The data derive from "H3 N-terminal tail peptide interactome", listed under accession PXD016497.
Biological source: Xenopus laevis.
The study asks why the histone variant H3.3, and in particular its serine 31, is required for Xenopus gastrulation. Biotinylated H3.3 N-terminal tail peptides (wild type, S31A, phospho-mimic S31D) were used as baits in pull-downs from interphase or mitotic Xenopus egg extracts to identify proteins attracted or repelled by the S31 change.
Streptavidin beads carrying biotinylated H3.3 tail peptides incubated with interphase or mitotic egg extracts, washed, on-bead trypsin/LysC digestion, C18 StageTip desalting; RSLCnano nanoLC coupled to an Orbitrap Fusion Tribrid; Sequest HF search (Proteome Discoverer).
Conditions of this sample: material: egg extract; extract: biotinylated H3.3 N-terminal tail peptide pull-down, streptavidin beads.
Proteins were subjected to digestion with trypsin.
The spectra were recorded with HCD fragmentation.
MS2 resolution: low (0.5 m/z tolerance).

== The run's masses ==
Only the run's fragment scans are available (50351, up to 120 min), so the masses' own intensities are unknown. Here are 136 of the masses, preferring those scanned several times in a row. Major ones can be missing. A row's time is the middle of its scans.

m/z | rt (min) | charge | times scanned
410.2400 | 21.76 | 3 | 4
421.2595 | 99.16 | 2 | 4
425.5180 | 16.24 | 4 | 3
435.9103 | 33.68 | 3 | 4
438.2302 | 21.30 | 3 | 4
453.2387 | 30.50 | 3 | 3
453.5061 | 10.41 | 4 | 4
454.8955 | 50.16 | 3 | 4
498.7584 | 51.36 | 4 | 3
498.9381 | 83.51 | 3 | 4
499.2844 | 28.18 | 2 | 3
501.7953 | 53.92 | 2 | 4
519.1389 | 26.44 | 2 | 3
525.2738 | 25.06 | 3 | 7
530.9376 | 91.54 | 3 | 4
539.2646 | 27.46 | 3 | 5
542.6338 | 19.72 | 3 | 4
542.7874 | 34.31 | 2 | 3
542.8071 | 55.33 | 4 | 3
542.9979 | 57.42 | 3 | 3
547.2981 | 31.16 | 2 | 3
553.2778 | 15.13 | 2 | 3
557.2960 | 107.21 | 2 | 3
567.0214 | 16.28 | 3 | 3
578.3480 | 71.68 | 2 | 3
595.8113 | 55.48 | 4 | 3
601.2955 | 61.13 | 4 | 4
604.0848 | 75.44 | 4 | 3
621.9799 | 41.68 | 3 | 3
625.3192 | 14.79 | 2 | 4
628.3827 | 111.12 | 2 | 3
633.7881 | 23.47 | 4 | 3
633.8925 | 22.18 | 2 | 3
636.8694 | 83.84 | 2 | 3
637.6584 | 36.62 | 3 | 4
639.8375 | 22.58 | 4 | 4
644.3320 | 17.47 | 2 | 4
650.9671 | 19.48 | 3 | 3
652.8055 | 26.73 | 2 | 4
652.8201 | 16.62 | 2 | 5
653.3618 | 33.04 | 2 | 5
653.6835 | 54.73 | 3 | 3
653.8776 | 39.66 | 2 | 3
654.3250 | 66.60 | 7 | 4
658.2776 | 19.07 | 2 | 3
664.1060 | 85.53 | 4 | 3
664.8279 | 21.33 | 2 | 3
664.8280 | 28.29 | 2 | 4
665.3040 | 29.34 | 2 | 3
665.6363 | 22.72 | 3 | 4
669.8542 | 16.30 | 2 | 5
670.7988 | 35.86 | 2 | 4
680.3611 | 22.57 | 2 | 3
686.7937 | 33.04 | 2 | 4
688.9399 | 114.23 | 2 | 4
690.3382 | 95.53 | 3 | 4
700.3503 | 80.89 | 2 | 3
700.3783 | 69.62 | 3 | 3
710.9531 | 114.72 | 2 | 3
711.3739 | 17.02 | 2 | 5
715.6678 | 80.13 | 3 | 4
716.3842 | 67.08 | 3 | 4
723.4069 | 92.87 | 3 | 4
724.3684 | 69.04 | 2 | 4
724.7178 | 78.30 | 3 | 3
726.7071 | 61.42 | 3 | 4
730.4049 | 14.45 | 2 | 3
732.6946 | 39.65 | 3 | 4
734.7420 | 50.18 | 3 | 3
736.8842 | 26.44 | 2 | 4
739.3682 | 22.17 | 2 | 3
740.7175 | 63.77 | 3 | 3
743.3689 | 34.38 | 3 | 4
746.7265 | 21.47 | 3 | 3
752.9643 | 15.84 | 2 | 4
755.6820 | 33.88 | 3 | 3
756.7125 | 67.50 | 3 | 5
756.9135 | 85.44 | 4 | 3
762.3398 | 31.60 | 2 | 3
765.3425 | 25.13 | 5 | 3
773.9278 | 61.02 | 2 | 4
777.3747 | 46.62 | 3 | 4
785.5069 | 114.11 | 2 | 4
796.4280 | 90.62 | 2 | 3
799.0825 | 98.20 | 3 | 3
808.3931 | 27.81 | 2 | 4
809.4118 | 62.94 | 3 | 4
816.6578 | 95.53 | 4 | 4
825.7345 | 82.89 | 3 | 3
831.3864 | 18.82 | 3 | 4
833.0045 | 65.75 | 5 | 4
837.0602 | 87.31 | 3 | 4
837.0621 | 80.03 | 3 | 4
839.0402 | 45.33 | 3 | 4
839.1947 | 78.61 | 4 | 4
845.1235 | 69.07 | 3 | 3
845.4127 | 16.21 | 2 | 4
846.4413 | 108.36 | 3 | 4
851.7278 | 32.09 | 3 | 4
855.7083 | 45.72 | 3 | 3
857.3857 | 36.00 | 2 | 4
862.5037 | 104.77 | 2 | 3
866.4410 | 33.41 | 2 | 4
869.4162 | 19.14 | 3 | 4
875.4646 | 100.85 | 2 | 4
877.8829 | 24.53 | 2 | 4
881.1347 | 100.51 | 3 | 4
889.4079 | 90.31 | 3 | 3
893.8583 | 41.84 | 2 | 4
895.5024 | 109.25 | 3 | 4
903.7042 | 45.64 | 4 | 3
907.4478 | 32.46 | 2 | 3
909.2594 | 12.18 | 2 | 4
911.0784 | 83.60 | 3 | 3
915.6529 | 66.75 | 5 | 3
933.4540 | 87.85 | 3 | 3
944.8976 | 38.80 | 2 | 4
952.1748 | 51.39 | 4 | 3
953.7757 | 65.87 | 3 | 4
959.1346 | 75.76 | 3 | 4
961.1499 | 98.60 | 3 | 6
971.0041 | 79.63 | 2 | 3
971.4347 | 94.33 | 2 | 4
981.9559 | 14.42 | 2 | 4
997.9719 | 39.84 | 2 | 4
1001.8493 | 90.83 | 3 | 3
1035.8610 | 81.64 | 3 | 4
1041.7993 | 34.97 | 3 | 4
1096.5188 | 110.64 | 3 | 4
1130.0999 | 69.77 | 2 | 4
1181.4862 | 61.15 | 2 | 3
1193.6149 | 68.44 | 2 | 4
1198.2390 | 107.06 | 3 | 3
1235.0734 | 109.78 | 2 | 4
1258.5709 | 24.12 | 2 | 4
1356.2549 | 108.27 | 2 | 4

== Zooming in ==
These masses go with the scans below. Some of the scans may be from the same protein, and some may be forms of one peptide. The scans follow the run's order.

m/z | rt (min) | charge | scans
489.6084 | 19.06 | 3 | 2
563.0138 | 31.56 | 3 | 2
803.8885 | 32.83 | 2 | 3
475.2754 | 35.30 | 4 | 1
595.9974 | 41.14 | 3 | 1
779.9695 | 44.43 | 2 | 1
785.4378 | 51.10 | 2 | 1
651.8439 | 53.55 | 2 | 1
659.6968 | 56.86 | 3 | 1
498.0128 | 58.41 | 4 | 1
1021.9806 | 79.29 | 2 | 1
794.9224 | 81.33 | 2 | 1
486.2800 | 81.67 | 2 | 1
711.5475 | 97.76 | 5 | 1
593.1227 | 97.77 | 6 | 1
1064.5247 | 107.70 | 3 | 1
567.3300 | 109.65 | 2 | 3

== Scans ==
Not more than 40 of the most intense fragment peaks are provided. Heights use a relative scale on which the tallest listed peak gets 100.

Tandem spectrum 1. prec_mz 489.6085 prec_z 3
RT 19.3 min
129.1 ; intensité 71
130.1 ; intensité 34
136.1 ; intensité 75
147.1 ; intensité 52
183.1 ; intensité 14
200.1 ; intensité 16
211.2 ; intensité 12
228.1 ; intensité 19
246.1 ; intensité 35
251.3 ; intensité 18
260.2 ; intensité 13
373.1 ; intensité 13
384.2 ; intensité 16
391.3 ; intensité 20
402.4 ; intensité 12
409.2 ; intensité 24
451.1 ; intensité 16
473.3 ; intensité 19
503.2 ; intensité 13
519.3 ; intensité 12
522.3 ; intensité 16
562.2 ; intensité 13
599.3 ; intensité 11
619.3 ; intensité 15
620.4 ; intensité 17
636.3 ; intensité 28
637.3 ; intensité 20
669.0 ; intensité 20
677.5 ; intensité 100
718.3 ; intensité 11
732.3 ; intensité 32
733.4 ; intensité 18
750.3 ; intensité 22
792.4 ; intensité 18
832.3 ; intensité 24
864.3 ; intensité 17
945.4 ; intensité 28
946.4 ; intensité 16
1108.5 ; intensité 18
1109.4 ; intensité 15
Proposed peptides:
#1 INRYQGVNLYVK (99%)
Protein: Embryonic polyadenylate-binding protein B (epabp-b, Q6GR16) (or a close relative)
Fragment annotation: 129.1 [y1-H2O], 136.1 [imm Y], 147.1 [y1], 200.1 [a2], 228.1 [b2 or y2-H2O], 246.1 [y2], 384.2 [b3], 391.3 [y3-H2O], 409.2 [y3], 473.3 [b8^2], 519.3 [a4], 522.3 [y4], 619.3 [y5-NH3], 620.4 [y10^2], 636.3 [y5], 677.5 [y11^2], 732.3 [b6], 733.4 [b6 isotope], 792.4 [y7], 945.4 [b8], 946.4 [b8 isotope]

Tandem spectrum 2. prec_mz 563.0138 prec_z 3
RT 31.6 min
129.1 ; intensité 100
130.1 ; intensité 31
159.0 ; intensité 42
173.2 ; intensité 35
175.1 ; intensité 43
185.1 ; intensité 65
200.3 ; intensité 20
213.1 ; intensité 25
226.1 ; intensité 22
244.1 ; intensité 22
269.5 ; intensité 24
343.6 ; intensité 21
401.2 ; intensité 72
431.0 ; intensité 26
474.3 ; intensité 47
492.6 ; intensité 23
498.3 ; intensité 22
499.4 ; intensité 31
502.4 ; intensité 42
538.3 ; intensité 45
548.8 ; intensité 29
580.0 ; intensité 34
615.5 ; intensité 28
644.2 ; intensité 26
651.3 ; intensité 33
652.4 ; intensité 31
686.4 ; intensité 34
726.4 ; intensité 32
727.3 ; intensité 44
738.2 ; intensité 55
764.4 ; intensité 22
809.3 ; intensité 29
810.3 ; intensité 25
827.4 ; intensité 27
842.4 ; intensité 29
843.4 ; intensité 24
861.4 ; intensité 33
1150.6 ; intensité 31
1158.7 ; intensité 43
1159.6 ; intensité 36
Proposed peptides:
#1 IVSTKPLYVALAQRK (99%)
Protein: Embryonic polyadenylate-binding protein B (epabp-b, Q6GR16) (or a close relative)
Fragment annotation: 129.1 [y1-H2O], 185.1 [a2], 213.1 [b2], 401.2 [b4], 431.0 [y3], 502.4 [y4], 580.0 [y10^2], 615.5 [y5], 644.2 [y11^2], 686.4 [y6], 738.2 [y13^2], 1158.7 [y10], 1159.6 [y10 isotope]

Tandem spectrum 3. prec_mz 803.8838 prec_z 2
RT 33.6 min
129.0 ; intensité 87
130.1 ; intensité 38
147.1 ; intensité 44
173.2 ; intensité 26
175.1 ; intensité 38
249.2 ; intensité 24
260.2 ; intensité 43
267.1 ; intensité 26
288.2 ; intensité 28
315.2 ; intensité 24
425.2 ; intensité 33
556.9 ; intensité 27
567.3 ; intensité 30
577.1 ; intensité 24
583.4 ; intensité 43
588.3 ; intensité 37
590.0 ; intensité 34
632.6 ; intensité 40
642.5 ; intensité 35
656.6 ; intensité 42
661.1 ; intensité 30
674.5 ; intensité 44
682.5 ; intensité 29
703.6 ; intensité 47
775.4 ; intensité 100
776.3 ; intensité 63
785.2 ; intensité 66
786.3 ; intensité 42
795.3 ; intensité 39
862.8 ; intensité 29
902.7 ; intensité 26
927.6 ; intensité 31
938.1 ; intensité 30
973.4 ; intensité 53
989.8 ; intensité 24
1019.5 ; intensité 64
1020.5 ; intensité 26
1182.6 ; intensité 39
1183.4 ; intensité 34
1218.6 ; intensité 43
Proposed peptides:
#1 SAEHYTETALDEIK (90%)
Protein: non-specific serine/threonine protein kinase (srpk1.S, A0A8J1MBC9)
Fragment annotation: 129.0 [y1-H2O], 147.1 [y1], 260.2 [y2], 288.2 [b3], 425.2 [b4], 588.3 [b5], 674.5 [b12^2], 795.3 [precursor-H2O^2], 1019.5 [y9], 1020.5 [y9 isotope], 1182.6 [y10], 1183.4 [y10 isotope], 1218.6 [b11]

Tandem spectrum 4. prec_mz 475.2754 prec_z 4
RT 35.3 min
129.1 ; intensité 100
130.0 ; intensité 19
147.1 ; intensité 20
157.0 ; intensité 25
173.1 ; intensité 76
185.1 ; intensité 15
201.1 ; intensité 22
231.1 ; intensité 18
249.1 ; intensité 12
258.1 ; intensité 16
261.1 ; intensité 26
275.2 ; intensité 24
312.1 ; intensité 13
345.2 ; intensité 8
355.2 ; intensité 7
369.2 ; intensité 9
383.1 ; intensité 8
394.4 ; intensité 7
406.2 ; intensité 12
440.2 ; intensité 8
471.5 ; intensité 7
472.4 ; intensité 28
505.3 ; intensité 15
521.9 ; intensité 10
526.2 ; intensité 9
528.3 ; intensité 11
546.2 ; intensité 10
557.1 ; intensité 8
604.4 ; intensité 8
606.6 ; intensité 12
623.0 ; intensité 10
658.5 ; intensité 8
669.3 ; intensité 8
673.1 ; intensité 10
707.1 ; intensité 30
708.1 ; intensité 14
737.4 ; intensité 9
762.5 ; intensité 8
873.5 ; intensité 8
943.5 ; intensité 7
Proposed peptides:
#1 TVGVEPAADGKGVIVVMKK (99%)
Protein: Large ribosomal subunit protein eL28 (XELAEV_18035949mg, A0A974CGN8)
Fragment annotation: 129.1 [y1-H2O], 147.1 [y1], 173.1 [a2], 201.1 [b2], 258.1 [b3], 275.2 [y2], 406.2 [y3], 440.2 [b10-H2O^2], 505.3 [y4], 604.4 [y5], 623.0 [y12^2], 658.5 [y13^2], 707.1 [y14^2], 762.5 [y15-H2O^2], 873.5 [y8]

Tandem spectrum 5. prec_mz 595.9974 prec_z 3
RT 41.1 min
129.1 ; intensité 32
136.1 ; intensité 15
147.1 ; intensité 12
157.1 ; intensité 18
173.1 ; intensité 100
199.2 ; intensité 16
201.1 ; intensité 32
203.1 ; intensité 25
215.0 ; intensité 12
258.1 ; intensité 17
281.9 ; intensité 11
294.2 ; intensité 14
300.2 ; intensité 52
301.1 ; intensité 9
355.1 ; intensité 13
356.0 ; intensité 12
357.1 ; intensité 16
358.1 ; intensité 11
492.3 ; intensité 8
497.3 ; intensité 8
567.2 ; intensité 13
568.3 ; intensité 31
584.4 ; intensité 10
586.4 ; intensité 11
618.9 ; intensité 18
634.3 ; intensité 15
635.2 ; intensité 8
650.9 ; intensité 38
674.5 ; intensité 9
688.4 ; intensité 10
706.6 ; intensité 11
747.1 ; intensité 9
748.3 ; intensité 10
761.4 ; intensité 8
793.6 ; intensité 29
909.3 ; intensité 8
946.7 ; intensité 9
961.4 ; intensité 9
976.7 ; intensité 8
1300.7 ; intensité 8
Compared with scan 4, the neutral mass is about 112.10 Da lighter. Shared peaks include scan 4's b2, b3 and y1. Moved by the same mass, divided by the ion's charge: that scan's y3 to 294.2 (y2 here), y5 to 492.3 (y4 here), y8 to 761.4 (y7 here), y12^2 to 567.2 (y11^2 here), y14^2 to 650.9 (y13^2 here).
Proposed peptides:
#1 TVGVEPAADGKGVIVVM[+15.9949]K (99%)
Protein: Large ribosomal subunit protein eL28 (XELAEV_18035949mg, A0A974CGN8)
Fragment annotation: 129.1 [y1-H2O], 147.1 [y1], 173.1 [a2], 201.1 [b2], 258.1 [b3], 294.2 [y2], 357.1 [b4], 492.3 [y4], 567.2 [y11^2], 650.9 [y13^2], 688.4 [b15-H2O^2], 706.6 [y14-H2O^2], 747.1 [b16^2], 761.4 [y7], 793.6 [y16^2], 946.7 [y9], 1300.7 [y13]

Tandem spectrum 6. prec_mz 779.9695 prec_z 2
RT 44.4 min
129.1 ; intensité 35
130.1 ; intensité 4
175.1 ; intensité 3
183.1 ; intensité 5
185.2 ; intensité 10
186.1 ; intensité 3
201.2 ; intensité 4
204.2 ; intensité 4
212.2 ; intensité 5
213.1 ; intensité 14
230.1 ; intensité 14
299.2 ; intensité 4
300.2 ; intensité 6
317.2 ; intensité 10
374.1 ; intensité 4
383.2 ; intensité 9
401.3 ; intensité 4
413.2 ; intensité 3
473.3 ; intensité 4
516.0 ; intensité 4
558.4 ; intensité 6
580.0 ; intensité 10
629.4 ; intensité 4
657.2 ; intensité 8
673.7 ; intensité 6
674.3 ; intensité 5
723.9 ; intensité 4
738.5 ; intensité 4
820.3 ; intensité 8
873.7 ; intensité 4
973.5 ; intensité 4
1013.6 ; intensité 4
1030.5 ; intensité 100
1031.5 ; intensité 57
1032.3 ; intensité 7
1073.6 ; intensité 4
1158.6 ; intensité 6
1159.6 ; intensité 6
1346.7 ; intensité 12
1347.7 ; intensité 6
Compared with scan 2, this peptide measures about 128.10 Da lighter. Recurring here: scan 2's b2 and b4. Moved by the same mass, divided by the ion's charge: that scan's y4 to 374.1 (y3 here), y6 to 558.4 (y5 here), y10 to 1030.5 (y9 here), y10^2 to 516.0 (y9^2 here), y11^2 to 580.0 (y10^2 here).
Proposed peptides:
#1 IVSTKPLYVALAQR (99%)
Protein: Embryonic polyadenylate-binding protein B (epabp-b, Q6GR16) (or a close relative)
Fragment annotation: 175.1 [y1], 185.2 [a2], 213.1 [b2], 300.2 [b3], 374.1 [y3], 383.2 [b4-H2O], 401.3 [b4], 516.0 [y9^2], 558.4 [y5], 580.0 [y10^2], 657.2 [y6], 820.3 [y7], 973.5 [a9], 1013.6 [y9-NH3], 1030.5 [y9], 1031.5 [y9 isotope], 1158.6 [y10], 1346.7 [y12], 1347.7 [y12 isotope]

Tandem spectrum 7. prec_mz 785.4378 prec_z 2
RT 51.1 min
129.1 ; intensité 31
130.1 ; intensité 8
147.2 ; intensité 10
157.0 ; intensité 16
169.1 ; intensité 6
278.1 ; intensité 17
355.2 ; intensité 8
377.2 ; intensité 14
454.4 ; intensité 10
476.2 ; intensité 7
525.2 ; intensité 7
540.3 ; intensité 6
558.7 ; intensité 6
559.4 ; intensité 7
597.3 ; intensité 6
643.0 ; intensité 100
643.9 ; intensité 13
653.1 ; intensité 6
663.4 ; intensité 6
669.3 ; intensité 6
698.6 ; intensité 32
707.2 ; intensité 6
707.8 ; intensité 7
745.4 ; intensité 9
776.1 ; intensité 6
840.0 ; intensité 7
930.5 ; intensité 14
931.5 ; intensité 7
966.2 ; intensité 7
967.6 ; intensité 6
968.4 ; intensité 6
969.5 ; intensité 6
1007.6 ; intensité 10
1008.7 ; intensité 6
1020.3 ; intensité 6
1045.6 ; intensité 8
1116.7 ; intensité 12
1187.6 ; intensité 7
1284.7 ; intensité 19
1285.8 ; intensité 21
Proposed peptides:
#1 GVEPAADGKGVIVVMK (99%)
Protein: Large ribosomal subunit protein eL28 (XELAEV_18035949mg, A0A974CGN8)
Fragment annotation: 129.1 [a2], 147.2 [y1], 157.0 [b2], 278.1 [y2], 355.2 [a4], 377.2 [y3], 454.4 [b5], 476.2 [y4], 525.2 [b6], 558.7 [y11^2], 597.3 [b13^2], 643.0 [y13^2], 669.3 [a8], 698.6 [y14-H2O^2], 745.4 [y7], 930.5 [y9], 931.5 [y9 isotope], 1045.6 [y10], 1116.7 [y11], 1187.6 [y12], 1284.7 [y13]

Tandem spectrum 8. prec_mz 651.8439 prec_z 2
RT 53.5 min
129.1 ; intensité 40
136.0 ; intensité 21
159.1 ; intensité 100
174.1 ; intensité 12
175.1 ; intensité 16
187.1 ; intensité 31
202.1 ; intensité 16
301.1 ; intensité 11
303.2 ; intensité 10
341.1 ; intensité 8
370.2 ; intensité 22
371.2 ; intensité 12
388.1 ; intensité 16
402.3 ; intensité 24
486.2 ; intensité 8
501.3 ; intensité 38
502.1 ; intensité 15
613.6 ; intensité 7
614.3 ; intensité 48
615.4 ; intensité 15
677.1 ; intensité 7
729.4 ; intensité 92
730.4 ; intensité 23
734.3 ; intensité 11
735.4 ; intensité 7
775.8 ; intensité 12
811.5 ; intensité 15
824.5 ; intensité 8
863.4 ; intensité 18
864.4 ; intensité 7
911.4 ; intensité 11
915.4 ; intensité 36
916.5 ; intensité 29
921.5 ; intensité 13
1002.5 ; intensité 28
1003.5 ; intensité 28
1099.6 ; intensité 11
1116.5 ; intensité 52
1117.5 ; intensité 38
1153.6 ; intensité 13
Proposed peptides:
#1 SVNSWDIVVQR (99%)
Protein: Eukaryotic translation initiation factor 3 subunit D (eif3d, Q7ZTM9)
Fragment annotation: 175.1 [y1], 187.1 [b2], 301.1 [b3], 303.2 [y2], 370.2 [b4-H2O], 388.1 [b4], 402.3 [y3], 501.3 [y4], 502.1 [y4 isotope], 614.3 [y5], 615.4 [y5 isotope], 729.4 [y6], 730.4 [y6 isotope], 915.4 [y7], 1002.5 [y8], 1099.6 [y9-NH3], 1116.5 [y9], 1117.5 [y9 isotope]

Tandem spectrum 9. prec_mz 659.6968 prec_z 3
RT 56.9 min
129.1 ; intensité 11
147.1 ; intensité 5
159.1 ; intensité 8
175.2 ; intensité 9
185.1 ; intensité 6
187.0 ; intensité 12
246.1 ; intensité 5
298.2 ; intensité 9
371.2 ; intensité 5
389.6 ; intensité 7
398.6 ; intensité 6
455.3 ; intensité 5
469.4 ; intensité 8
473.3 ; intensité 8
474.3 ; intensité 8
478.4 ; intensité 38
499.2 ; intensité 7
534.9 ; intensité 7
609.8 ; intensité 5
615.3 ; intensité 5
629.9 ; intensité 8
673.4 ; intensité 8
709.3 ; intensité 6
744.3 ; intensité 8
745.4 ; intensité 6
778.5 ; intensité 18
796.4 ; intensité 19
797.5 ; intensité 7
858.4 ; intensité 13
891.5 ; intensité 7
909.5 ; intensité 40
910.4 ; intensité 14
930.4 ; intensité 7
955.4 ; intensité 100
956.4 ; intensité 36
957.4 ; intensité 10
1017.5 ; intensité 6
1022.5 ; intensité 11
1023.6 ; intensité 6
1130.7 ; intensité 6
Proposed peptides:
#1 KPDSAPLSLIPNEQQLAR (99%)
Protein: COP9 signalosome complex subunit 8 (csn8, Q6GQA6)
Fragment annotation: 175.2 [y1], 246.1 [y2], 398.6 [b8^2], 455.3 [b9^2], 478.4 [y8^2], 499.2 [b5], 534.9 [y9^2], 615.3 [y5], 709.3 [b7], 744.3 [y6], 778.5 [b8-H2O], 796.4 [b8], 797.5 [b8 isotope], 858.4 [y7], 891.5 [b9-H2O], 909.5 [b9], 910.4 [b9 isotope], 955.4 [y8], 956.4 [y8 isotope], 1022.5 [b10], 1023.6 [b10 isotope]

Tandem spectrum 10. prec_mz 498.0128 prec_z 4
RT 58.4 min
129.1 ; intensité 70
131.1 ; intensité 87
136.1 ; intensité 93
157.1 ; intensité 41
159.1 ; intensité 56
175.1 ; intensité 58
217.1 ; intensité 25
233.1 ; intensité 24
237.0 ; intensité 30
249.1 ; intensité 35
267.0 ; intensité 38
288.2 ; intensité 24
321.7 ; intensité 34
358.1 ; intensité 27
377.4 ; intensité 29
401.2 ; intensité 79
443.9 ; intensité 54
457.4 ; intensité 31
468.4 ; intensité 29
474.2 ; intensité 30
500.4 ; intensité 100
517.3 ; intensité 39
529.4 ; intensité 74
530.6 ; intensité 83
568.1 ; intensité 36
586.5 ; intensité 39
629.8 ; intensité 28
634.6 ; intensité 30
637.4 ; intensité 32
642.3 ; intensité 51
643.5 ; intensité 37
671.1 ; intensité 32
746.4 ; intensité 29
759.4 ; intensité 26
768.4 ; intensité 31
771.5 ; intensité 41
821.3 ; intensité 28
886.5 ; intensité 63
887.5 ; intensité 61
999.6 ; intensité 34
Proposed peptides:
#1 SAEHYTETALDEIKLLR (99%)
Protein: non-specific serine/threonine protein kinase (srpk1.S, A0A8J1MBC9)
Fragment annotation: 131.1 [a2], 136.1 [imm Y], 157.1 [y1-H2O], 159.1 [b2], 175.1 [y1], 288.2 [y2], 321.7 [y5^2], 401.2 [y3], 443.9 [y7^2], 500.4 [y8^2], 529.4 [y4], 530.6 [b14^3], 568.1 [y14^3 or b15^3], 586.5 [y10^2], 642.3 [y5], 771.5 [y6], 886.5 [y7], 999.6 [y8]

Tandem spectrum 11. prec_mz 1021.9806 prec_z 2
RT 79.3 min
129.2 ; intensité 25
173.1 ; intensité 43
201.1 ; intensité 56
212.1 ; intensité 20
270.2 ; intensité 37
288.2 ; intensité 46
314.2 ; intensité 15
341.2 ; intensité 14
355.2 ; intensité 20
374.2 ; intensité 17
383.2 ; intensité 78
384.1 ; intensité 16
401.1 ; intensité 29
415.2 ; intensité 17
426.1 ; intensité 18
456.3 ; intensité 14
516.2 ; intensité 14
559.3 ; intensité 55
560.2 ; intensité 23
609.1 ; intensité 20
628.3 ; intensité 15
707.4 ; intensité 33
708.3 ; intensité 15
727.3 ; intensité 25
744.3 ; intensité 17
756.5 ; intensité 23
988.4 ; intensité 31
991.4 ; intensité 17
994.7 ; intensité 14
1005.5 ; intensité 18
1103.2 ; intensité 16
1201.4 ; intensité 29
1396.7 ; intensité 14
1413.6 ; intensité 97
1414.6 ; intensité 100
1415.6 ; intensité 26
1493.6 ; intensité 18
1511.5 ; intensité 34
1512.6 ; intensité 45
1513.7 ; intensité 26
Proposed peptides:
#1 TVSLMPNVDSSSVS[+79.9663]PSSIR (95%)
Protein: Ankyrin repeat and KH domain-containing protein 1 isoform X1 (ankhd1.S, A0A8J1MS88)
Fragment annotation: 173.1 [a2], 201.1 [b2], 270.2 [y2-H2O or b3-H2O], 288.2 [y2], 383.2 [b4-H2O], 384.1 [b4-H2O isotope], 401.1 [b4], 559.3 [y5], 560.2 [y5 isotope], 628.3 [y6-H3PO4], 707.4 [y14-H3PO4^2], 727.3 [y7-H3PO4], 756.5 [y14^2], 988.4 [y10-H3PO4], 1201.4 [y11], 1413.6 [y14-H3PO4], 1414.6 [y13], 1415.6 [y13 isotope], 1493.6 [y14-H2O], 1511.5 [y14]

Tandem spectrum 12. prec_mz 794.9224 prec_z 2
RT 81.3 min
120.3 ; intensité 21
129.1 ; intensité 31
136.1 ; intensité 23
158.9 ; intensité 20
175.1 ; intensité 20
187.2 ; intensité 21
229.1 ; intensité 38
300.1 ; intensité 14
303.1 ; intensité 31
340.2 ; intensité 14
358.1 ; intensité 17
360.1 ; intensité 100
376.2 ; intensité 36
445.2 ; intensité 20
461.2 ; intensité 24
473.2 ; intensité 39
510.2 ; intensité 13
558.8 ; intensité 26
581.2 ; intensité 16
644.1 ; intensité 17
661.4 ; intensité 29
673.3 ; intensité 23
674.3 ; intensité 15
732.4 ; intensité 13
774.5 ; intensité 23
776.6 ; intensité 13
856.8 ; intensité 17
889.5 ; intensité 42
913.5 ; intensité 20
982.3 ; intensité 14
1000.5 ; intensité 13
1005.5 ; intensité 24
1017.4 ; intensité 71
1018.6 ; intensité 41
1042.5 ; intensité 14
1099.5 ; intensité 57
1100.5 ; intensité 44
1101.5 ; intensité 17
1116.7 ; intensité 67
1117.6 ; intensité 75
Proposed peptides:
#1 [+42.0106]-MEGIVQDITVGTKR (99%)
Protein: Polypyrimidine tract-binding protein 1 (ptbp1.S, A0A8J0TSL9)
Fragment annotation: 175.1 [y1], 303.1 [b2 or y2], 360.1 [b3], 445.2 [a4 or y8^2], 461.2 [y4], 473.2 [b4], 558.8 [y10^2], 644.1 [y12^2], 661.4 [y6], 774.5 [y7], 889.5 [y8], 1000.5 [y9-NH3], 1017.4 [y9], 1018.6 [y9 isotope], 1116.7 [y10]

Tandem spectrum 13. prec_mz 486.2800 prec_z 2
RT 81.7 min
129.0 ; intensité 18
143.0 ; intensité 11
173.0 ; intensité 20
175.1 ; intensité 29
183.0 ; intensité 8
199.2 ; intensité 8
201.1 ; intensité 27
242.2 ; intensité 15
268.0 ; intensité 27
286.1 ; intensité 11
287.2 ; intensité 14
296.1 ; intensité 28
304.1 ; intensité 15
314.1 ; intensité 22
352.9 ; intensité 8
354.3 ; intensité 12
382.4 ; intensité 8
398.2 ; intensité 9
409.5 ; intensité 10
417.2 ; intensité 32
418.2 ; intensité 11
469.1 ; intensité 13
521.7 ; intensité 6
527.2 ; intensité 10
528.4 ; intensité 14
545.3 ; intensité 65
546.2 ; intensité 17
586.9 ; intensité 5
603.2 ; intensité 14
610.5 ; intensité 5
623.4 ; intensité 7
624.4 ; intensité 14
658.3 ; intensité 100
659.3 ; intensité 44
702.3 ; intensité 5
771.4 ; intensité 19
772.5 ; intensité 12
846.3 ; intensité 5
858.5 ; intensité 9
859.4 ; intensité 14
Proposed peptides:
#1 [+42.0106]-ASLLQLER (99%)
Protein: Dynactin subunit 4 (dctn4.S, A0A8J0UUK1)
Fragment annotation: 173.0 [a2], 175.1 [y1], 183.0 [b2-H2O], 201.1 [b2], 286.1 [a3 or y2-H2O], 287.2 [y2-NH3], 296.1 [b3-H2O], 304.1 [y2], 314.1 [b3], 417.2 [y3], 418.2 [y3 isotope], 527.2 [y4-H2O or a5], 545.3 [y4], 546.2 [y4 isotope], 658.3 [y5], 659.3 [y5 isotope], 771.4 [y6], 772.5 [y6 isotope], 858.5 [y7]

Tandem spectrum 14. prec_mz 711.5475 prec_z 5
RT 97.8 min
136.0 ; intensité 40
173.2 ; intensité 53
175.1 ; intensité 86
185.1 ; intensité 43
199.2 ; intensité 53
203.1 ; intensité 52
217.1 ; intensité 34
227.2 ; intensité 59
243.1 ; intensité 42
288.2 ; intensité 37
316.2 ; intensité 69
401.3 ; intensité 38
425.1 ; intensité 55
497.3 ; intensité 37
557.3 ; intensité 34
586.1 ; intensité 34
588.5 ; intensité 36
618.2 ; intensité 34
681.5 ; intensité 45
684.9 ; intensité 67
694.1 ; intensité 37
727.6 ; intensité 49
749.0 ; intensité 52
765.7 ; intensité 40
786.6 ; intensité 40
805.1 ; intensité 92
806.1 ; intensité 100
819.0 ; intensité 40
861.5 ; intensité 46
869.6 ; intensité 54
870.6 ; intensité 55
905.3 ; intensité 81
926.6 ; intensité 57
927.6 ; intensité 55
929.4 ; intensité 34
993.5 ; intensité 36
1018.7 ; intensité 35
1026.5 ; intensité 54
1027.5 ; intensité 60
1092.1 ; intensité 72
Proposed peptides:
#1 MALIQMGSVEEAIESLIELHNHDMGENHHLR (90%)
Protein: Polypyrimidine tract-binding protein 1 (ptbp1.S, A0A8J0TSL9)
Fragment annotation: 175.1 [y1], 185.1 [b2-H2O], 203.1 [b2], 288.2 [y2], 316.2 [b3], 425.1 [y3], 557.3 [b5], 618.2 [y15^3], 684.9 [y17^3], 749.0 [y12^2], 765.7 [y19^3], 926.6 [y15^2], 993.5 [y8], 1026.5 [y17^2]

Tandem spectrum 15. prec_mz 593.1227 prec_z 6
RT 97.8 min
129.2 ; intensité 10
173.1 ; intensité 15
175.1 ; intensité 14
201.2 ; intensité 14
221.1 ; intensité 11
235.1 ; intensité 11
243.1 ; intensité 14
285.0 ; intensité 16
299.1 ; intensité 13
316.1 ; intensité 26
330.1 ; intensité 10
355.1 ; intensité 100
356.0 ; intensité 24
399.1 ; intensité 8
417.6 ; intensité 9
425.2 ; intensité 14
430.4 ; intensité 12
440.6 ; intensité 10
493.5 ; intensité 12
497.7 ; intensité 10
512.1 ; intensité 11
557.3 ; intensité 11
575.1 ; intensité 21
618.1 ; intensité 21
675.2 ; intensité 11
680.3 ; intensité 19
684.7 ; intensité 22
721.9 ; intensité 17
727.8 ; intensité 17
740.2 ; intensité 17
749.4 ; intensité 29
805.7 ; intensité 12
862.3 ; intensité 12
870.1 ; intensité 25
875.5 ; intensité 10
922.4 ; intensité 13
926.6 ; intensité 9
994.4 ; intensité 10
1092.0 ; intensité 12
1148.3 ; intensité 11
The same neutral mass as scan 14, at another charge and at about the same time. Recurring here: that scan's b3, b5, y1, y3, y15^2, y15^3 and y17^3.
Proposed peptides:
#1 MALIQMGSVEEAIESLIELHNHDMGENHHLR (90%)
Protein: Polypyrimidine tract-binding protein 1 (ptbp1.S, A0A8J0TSL9)
Fragment annotation: 175.1 [y1], 316.1 [b3], 425.2 [y3], 557.3 [b5], 618.1 [y15^3], 680.3 [y11^2], 684.7 [y17^3], 727.8 [y18^3], 862.3 [y7], 870.1 [y14^2], 926.6 [y15^2]

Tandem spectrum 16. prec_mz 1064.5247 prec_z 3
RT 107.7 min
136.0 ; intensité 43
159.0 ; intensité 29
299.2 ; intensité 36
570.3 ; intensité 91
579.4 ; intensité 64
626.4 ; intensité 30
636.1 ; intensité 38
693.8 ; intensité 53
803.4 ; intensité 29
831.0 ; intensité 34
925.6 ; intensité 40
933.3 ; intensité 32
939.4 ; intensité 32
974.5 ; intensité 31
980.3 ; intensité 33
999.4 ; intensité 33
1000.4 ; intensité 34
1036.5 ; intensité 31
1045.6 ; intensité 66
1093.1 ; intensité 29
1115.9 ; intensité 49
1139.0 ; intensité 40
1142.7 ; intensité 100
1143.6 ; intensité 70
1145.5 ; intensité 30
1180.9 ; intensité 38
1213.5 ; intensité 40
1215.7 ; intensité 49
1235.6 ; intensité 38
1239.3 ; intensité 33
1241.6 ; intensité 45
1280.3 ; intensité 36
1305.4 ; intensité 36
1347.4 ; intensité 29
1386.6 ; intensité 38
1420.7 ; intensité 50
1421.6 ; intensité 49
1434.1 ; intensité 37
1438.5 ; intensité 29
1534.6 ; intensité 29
Proposed peptides:
#1 QRDPEMGQQSLLFQIDYPEIAESIMPR (90%)
Protein: Splicing factor 3A subunit 2 (sf3a2.S, Q8AVV0)
Fragment annotation: 136.0 [imm Y], 579.4 [b10^2], 626.4 [b5], 636.1 [b11^2], 803.4 [y7], 1045.6 [y9], 1139.0 [b19^2], 1142.7 [y10], 1143.6 [y10 isotope], 1420.7 [y12], 1421.6 [y12 isotope]

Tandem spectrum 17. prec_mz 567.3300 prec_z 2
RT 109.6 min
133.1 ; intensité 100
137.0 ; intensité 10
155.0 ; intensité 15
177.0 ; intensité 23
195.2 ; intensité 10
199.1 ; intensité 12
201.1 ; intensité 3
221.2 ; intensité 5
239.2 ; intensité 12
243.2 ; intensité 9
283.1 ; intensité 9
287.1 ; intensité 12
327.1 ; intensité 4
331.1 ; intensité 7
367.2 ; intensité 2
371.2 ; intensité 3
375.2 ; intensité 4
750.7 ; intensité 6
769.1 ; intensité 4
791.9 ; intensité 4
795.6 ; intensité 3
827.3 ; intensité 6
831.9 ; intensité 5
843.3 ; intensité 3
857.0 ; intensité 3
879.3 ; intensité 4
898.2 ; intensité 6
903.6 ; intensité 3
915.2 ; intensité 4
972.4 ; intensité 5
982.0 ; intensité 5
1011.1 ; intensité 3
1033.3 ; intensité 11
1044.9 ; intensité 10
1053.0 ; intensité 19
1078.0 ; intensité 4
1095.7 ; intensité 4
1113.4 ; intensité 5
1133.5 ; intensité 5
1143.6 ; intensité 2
Proposed peptides: no confident match

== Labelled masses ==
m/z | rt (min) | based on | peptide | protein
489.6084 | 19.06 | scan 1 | INRYQGVNLYVK | epabp-b (or a close relative)
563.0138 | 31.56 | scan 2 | IVSTKPLYVALAQRK | epabp-b (or a close relative)
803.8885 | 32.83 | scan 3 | SAEHYTETALDEIK | srpk1.S
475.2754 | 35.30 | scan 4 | TVGVEPAADGKGVIVVMKK | Large ribosomal subunit protein eL28 (A0A974CGN8)
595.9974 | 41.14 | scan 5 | TVGVEPAADGKGVIVVM[+15.9949]K | Large ribosomal subunit protein eL28 (A0A974CGN8)
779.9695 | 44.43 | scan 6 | IVSTKPLYVALAQR | epabp-b (or a close relative)
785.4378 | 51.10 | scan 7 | GVEPAADGKGVIVVMK | Large ribosomal subunit protein eL28 (A0A974CGN8)
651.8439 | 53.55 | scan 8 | SVNSWDIVVQR | eif3d
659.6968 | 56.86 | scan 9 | KPDSAPLSLIPNEQQLAR | csn8
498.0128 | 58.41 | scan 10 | SAEHYTETALDEIKLLR | srpk1.S
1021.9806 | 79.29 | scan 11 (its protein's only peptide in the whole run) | TVSLMPNVDSSSVS[+79.9663]PSSIR | ankhd1.S (rests on one peptide)
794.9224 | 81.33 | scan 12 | [+42.0106]-MEGIVQDITVGTKR | ptbp1.S
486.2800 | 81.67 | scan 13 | [+42.0106]-ASLLQLER | dctn4.S
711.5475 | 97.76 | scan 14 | MALIQMGSVEEAIESLIELHNHDMGENHHLR | ptbp1.S
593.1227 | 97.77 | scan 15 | MALIQMGSVEEAIESLIELHNHDMGENHHLR | ptbp1.S
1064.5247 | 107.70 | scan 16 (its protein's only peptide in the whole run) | QRDPEMGQQSLLFQIDYPEIAESIMPR | sf3a2.S (rests on one peptide)
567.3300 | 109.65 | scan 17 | unlabelled | -

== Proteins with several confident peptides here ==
- Scans 1, 2 and 6: 3 peptides of Embryonic polyadenylate-binding protein B (epabp-b, Q6GR16). These scans cover residues 288-299 and 357-371 of its 629 residues. Each could also come from a close relative.
- Scans 3 and 10: 2 peptides of non-specific serine/threonine protein kinase (srpk1.S, A0A8J1MBC9). These scans cover residues 119-135 of its 618 residues.
- Scans 4, 5 and 7: 3 peptides of Large ribosomal subunit protein eL28 (XELAEV_18035949mg, A0A974CGN8). These scans cover residues 80-98 of its 169 residues.
- Scans 12, 14 and 15: 2 peptides of Polypyrimidine tract-binding protein 1 (ptbp1.S, A0A8J0TSL9). These scans cover residues 1-14 and 515-545 of its 553 residues.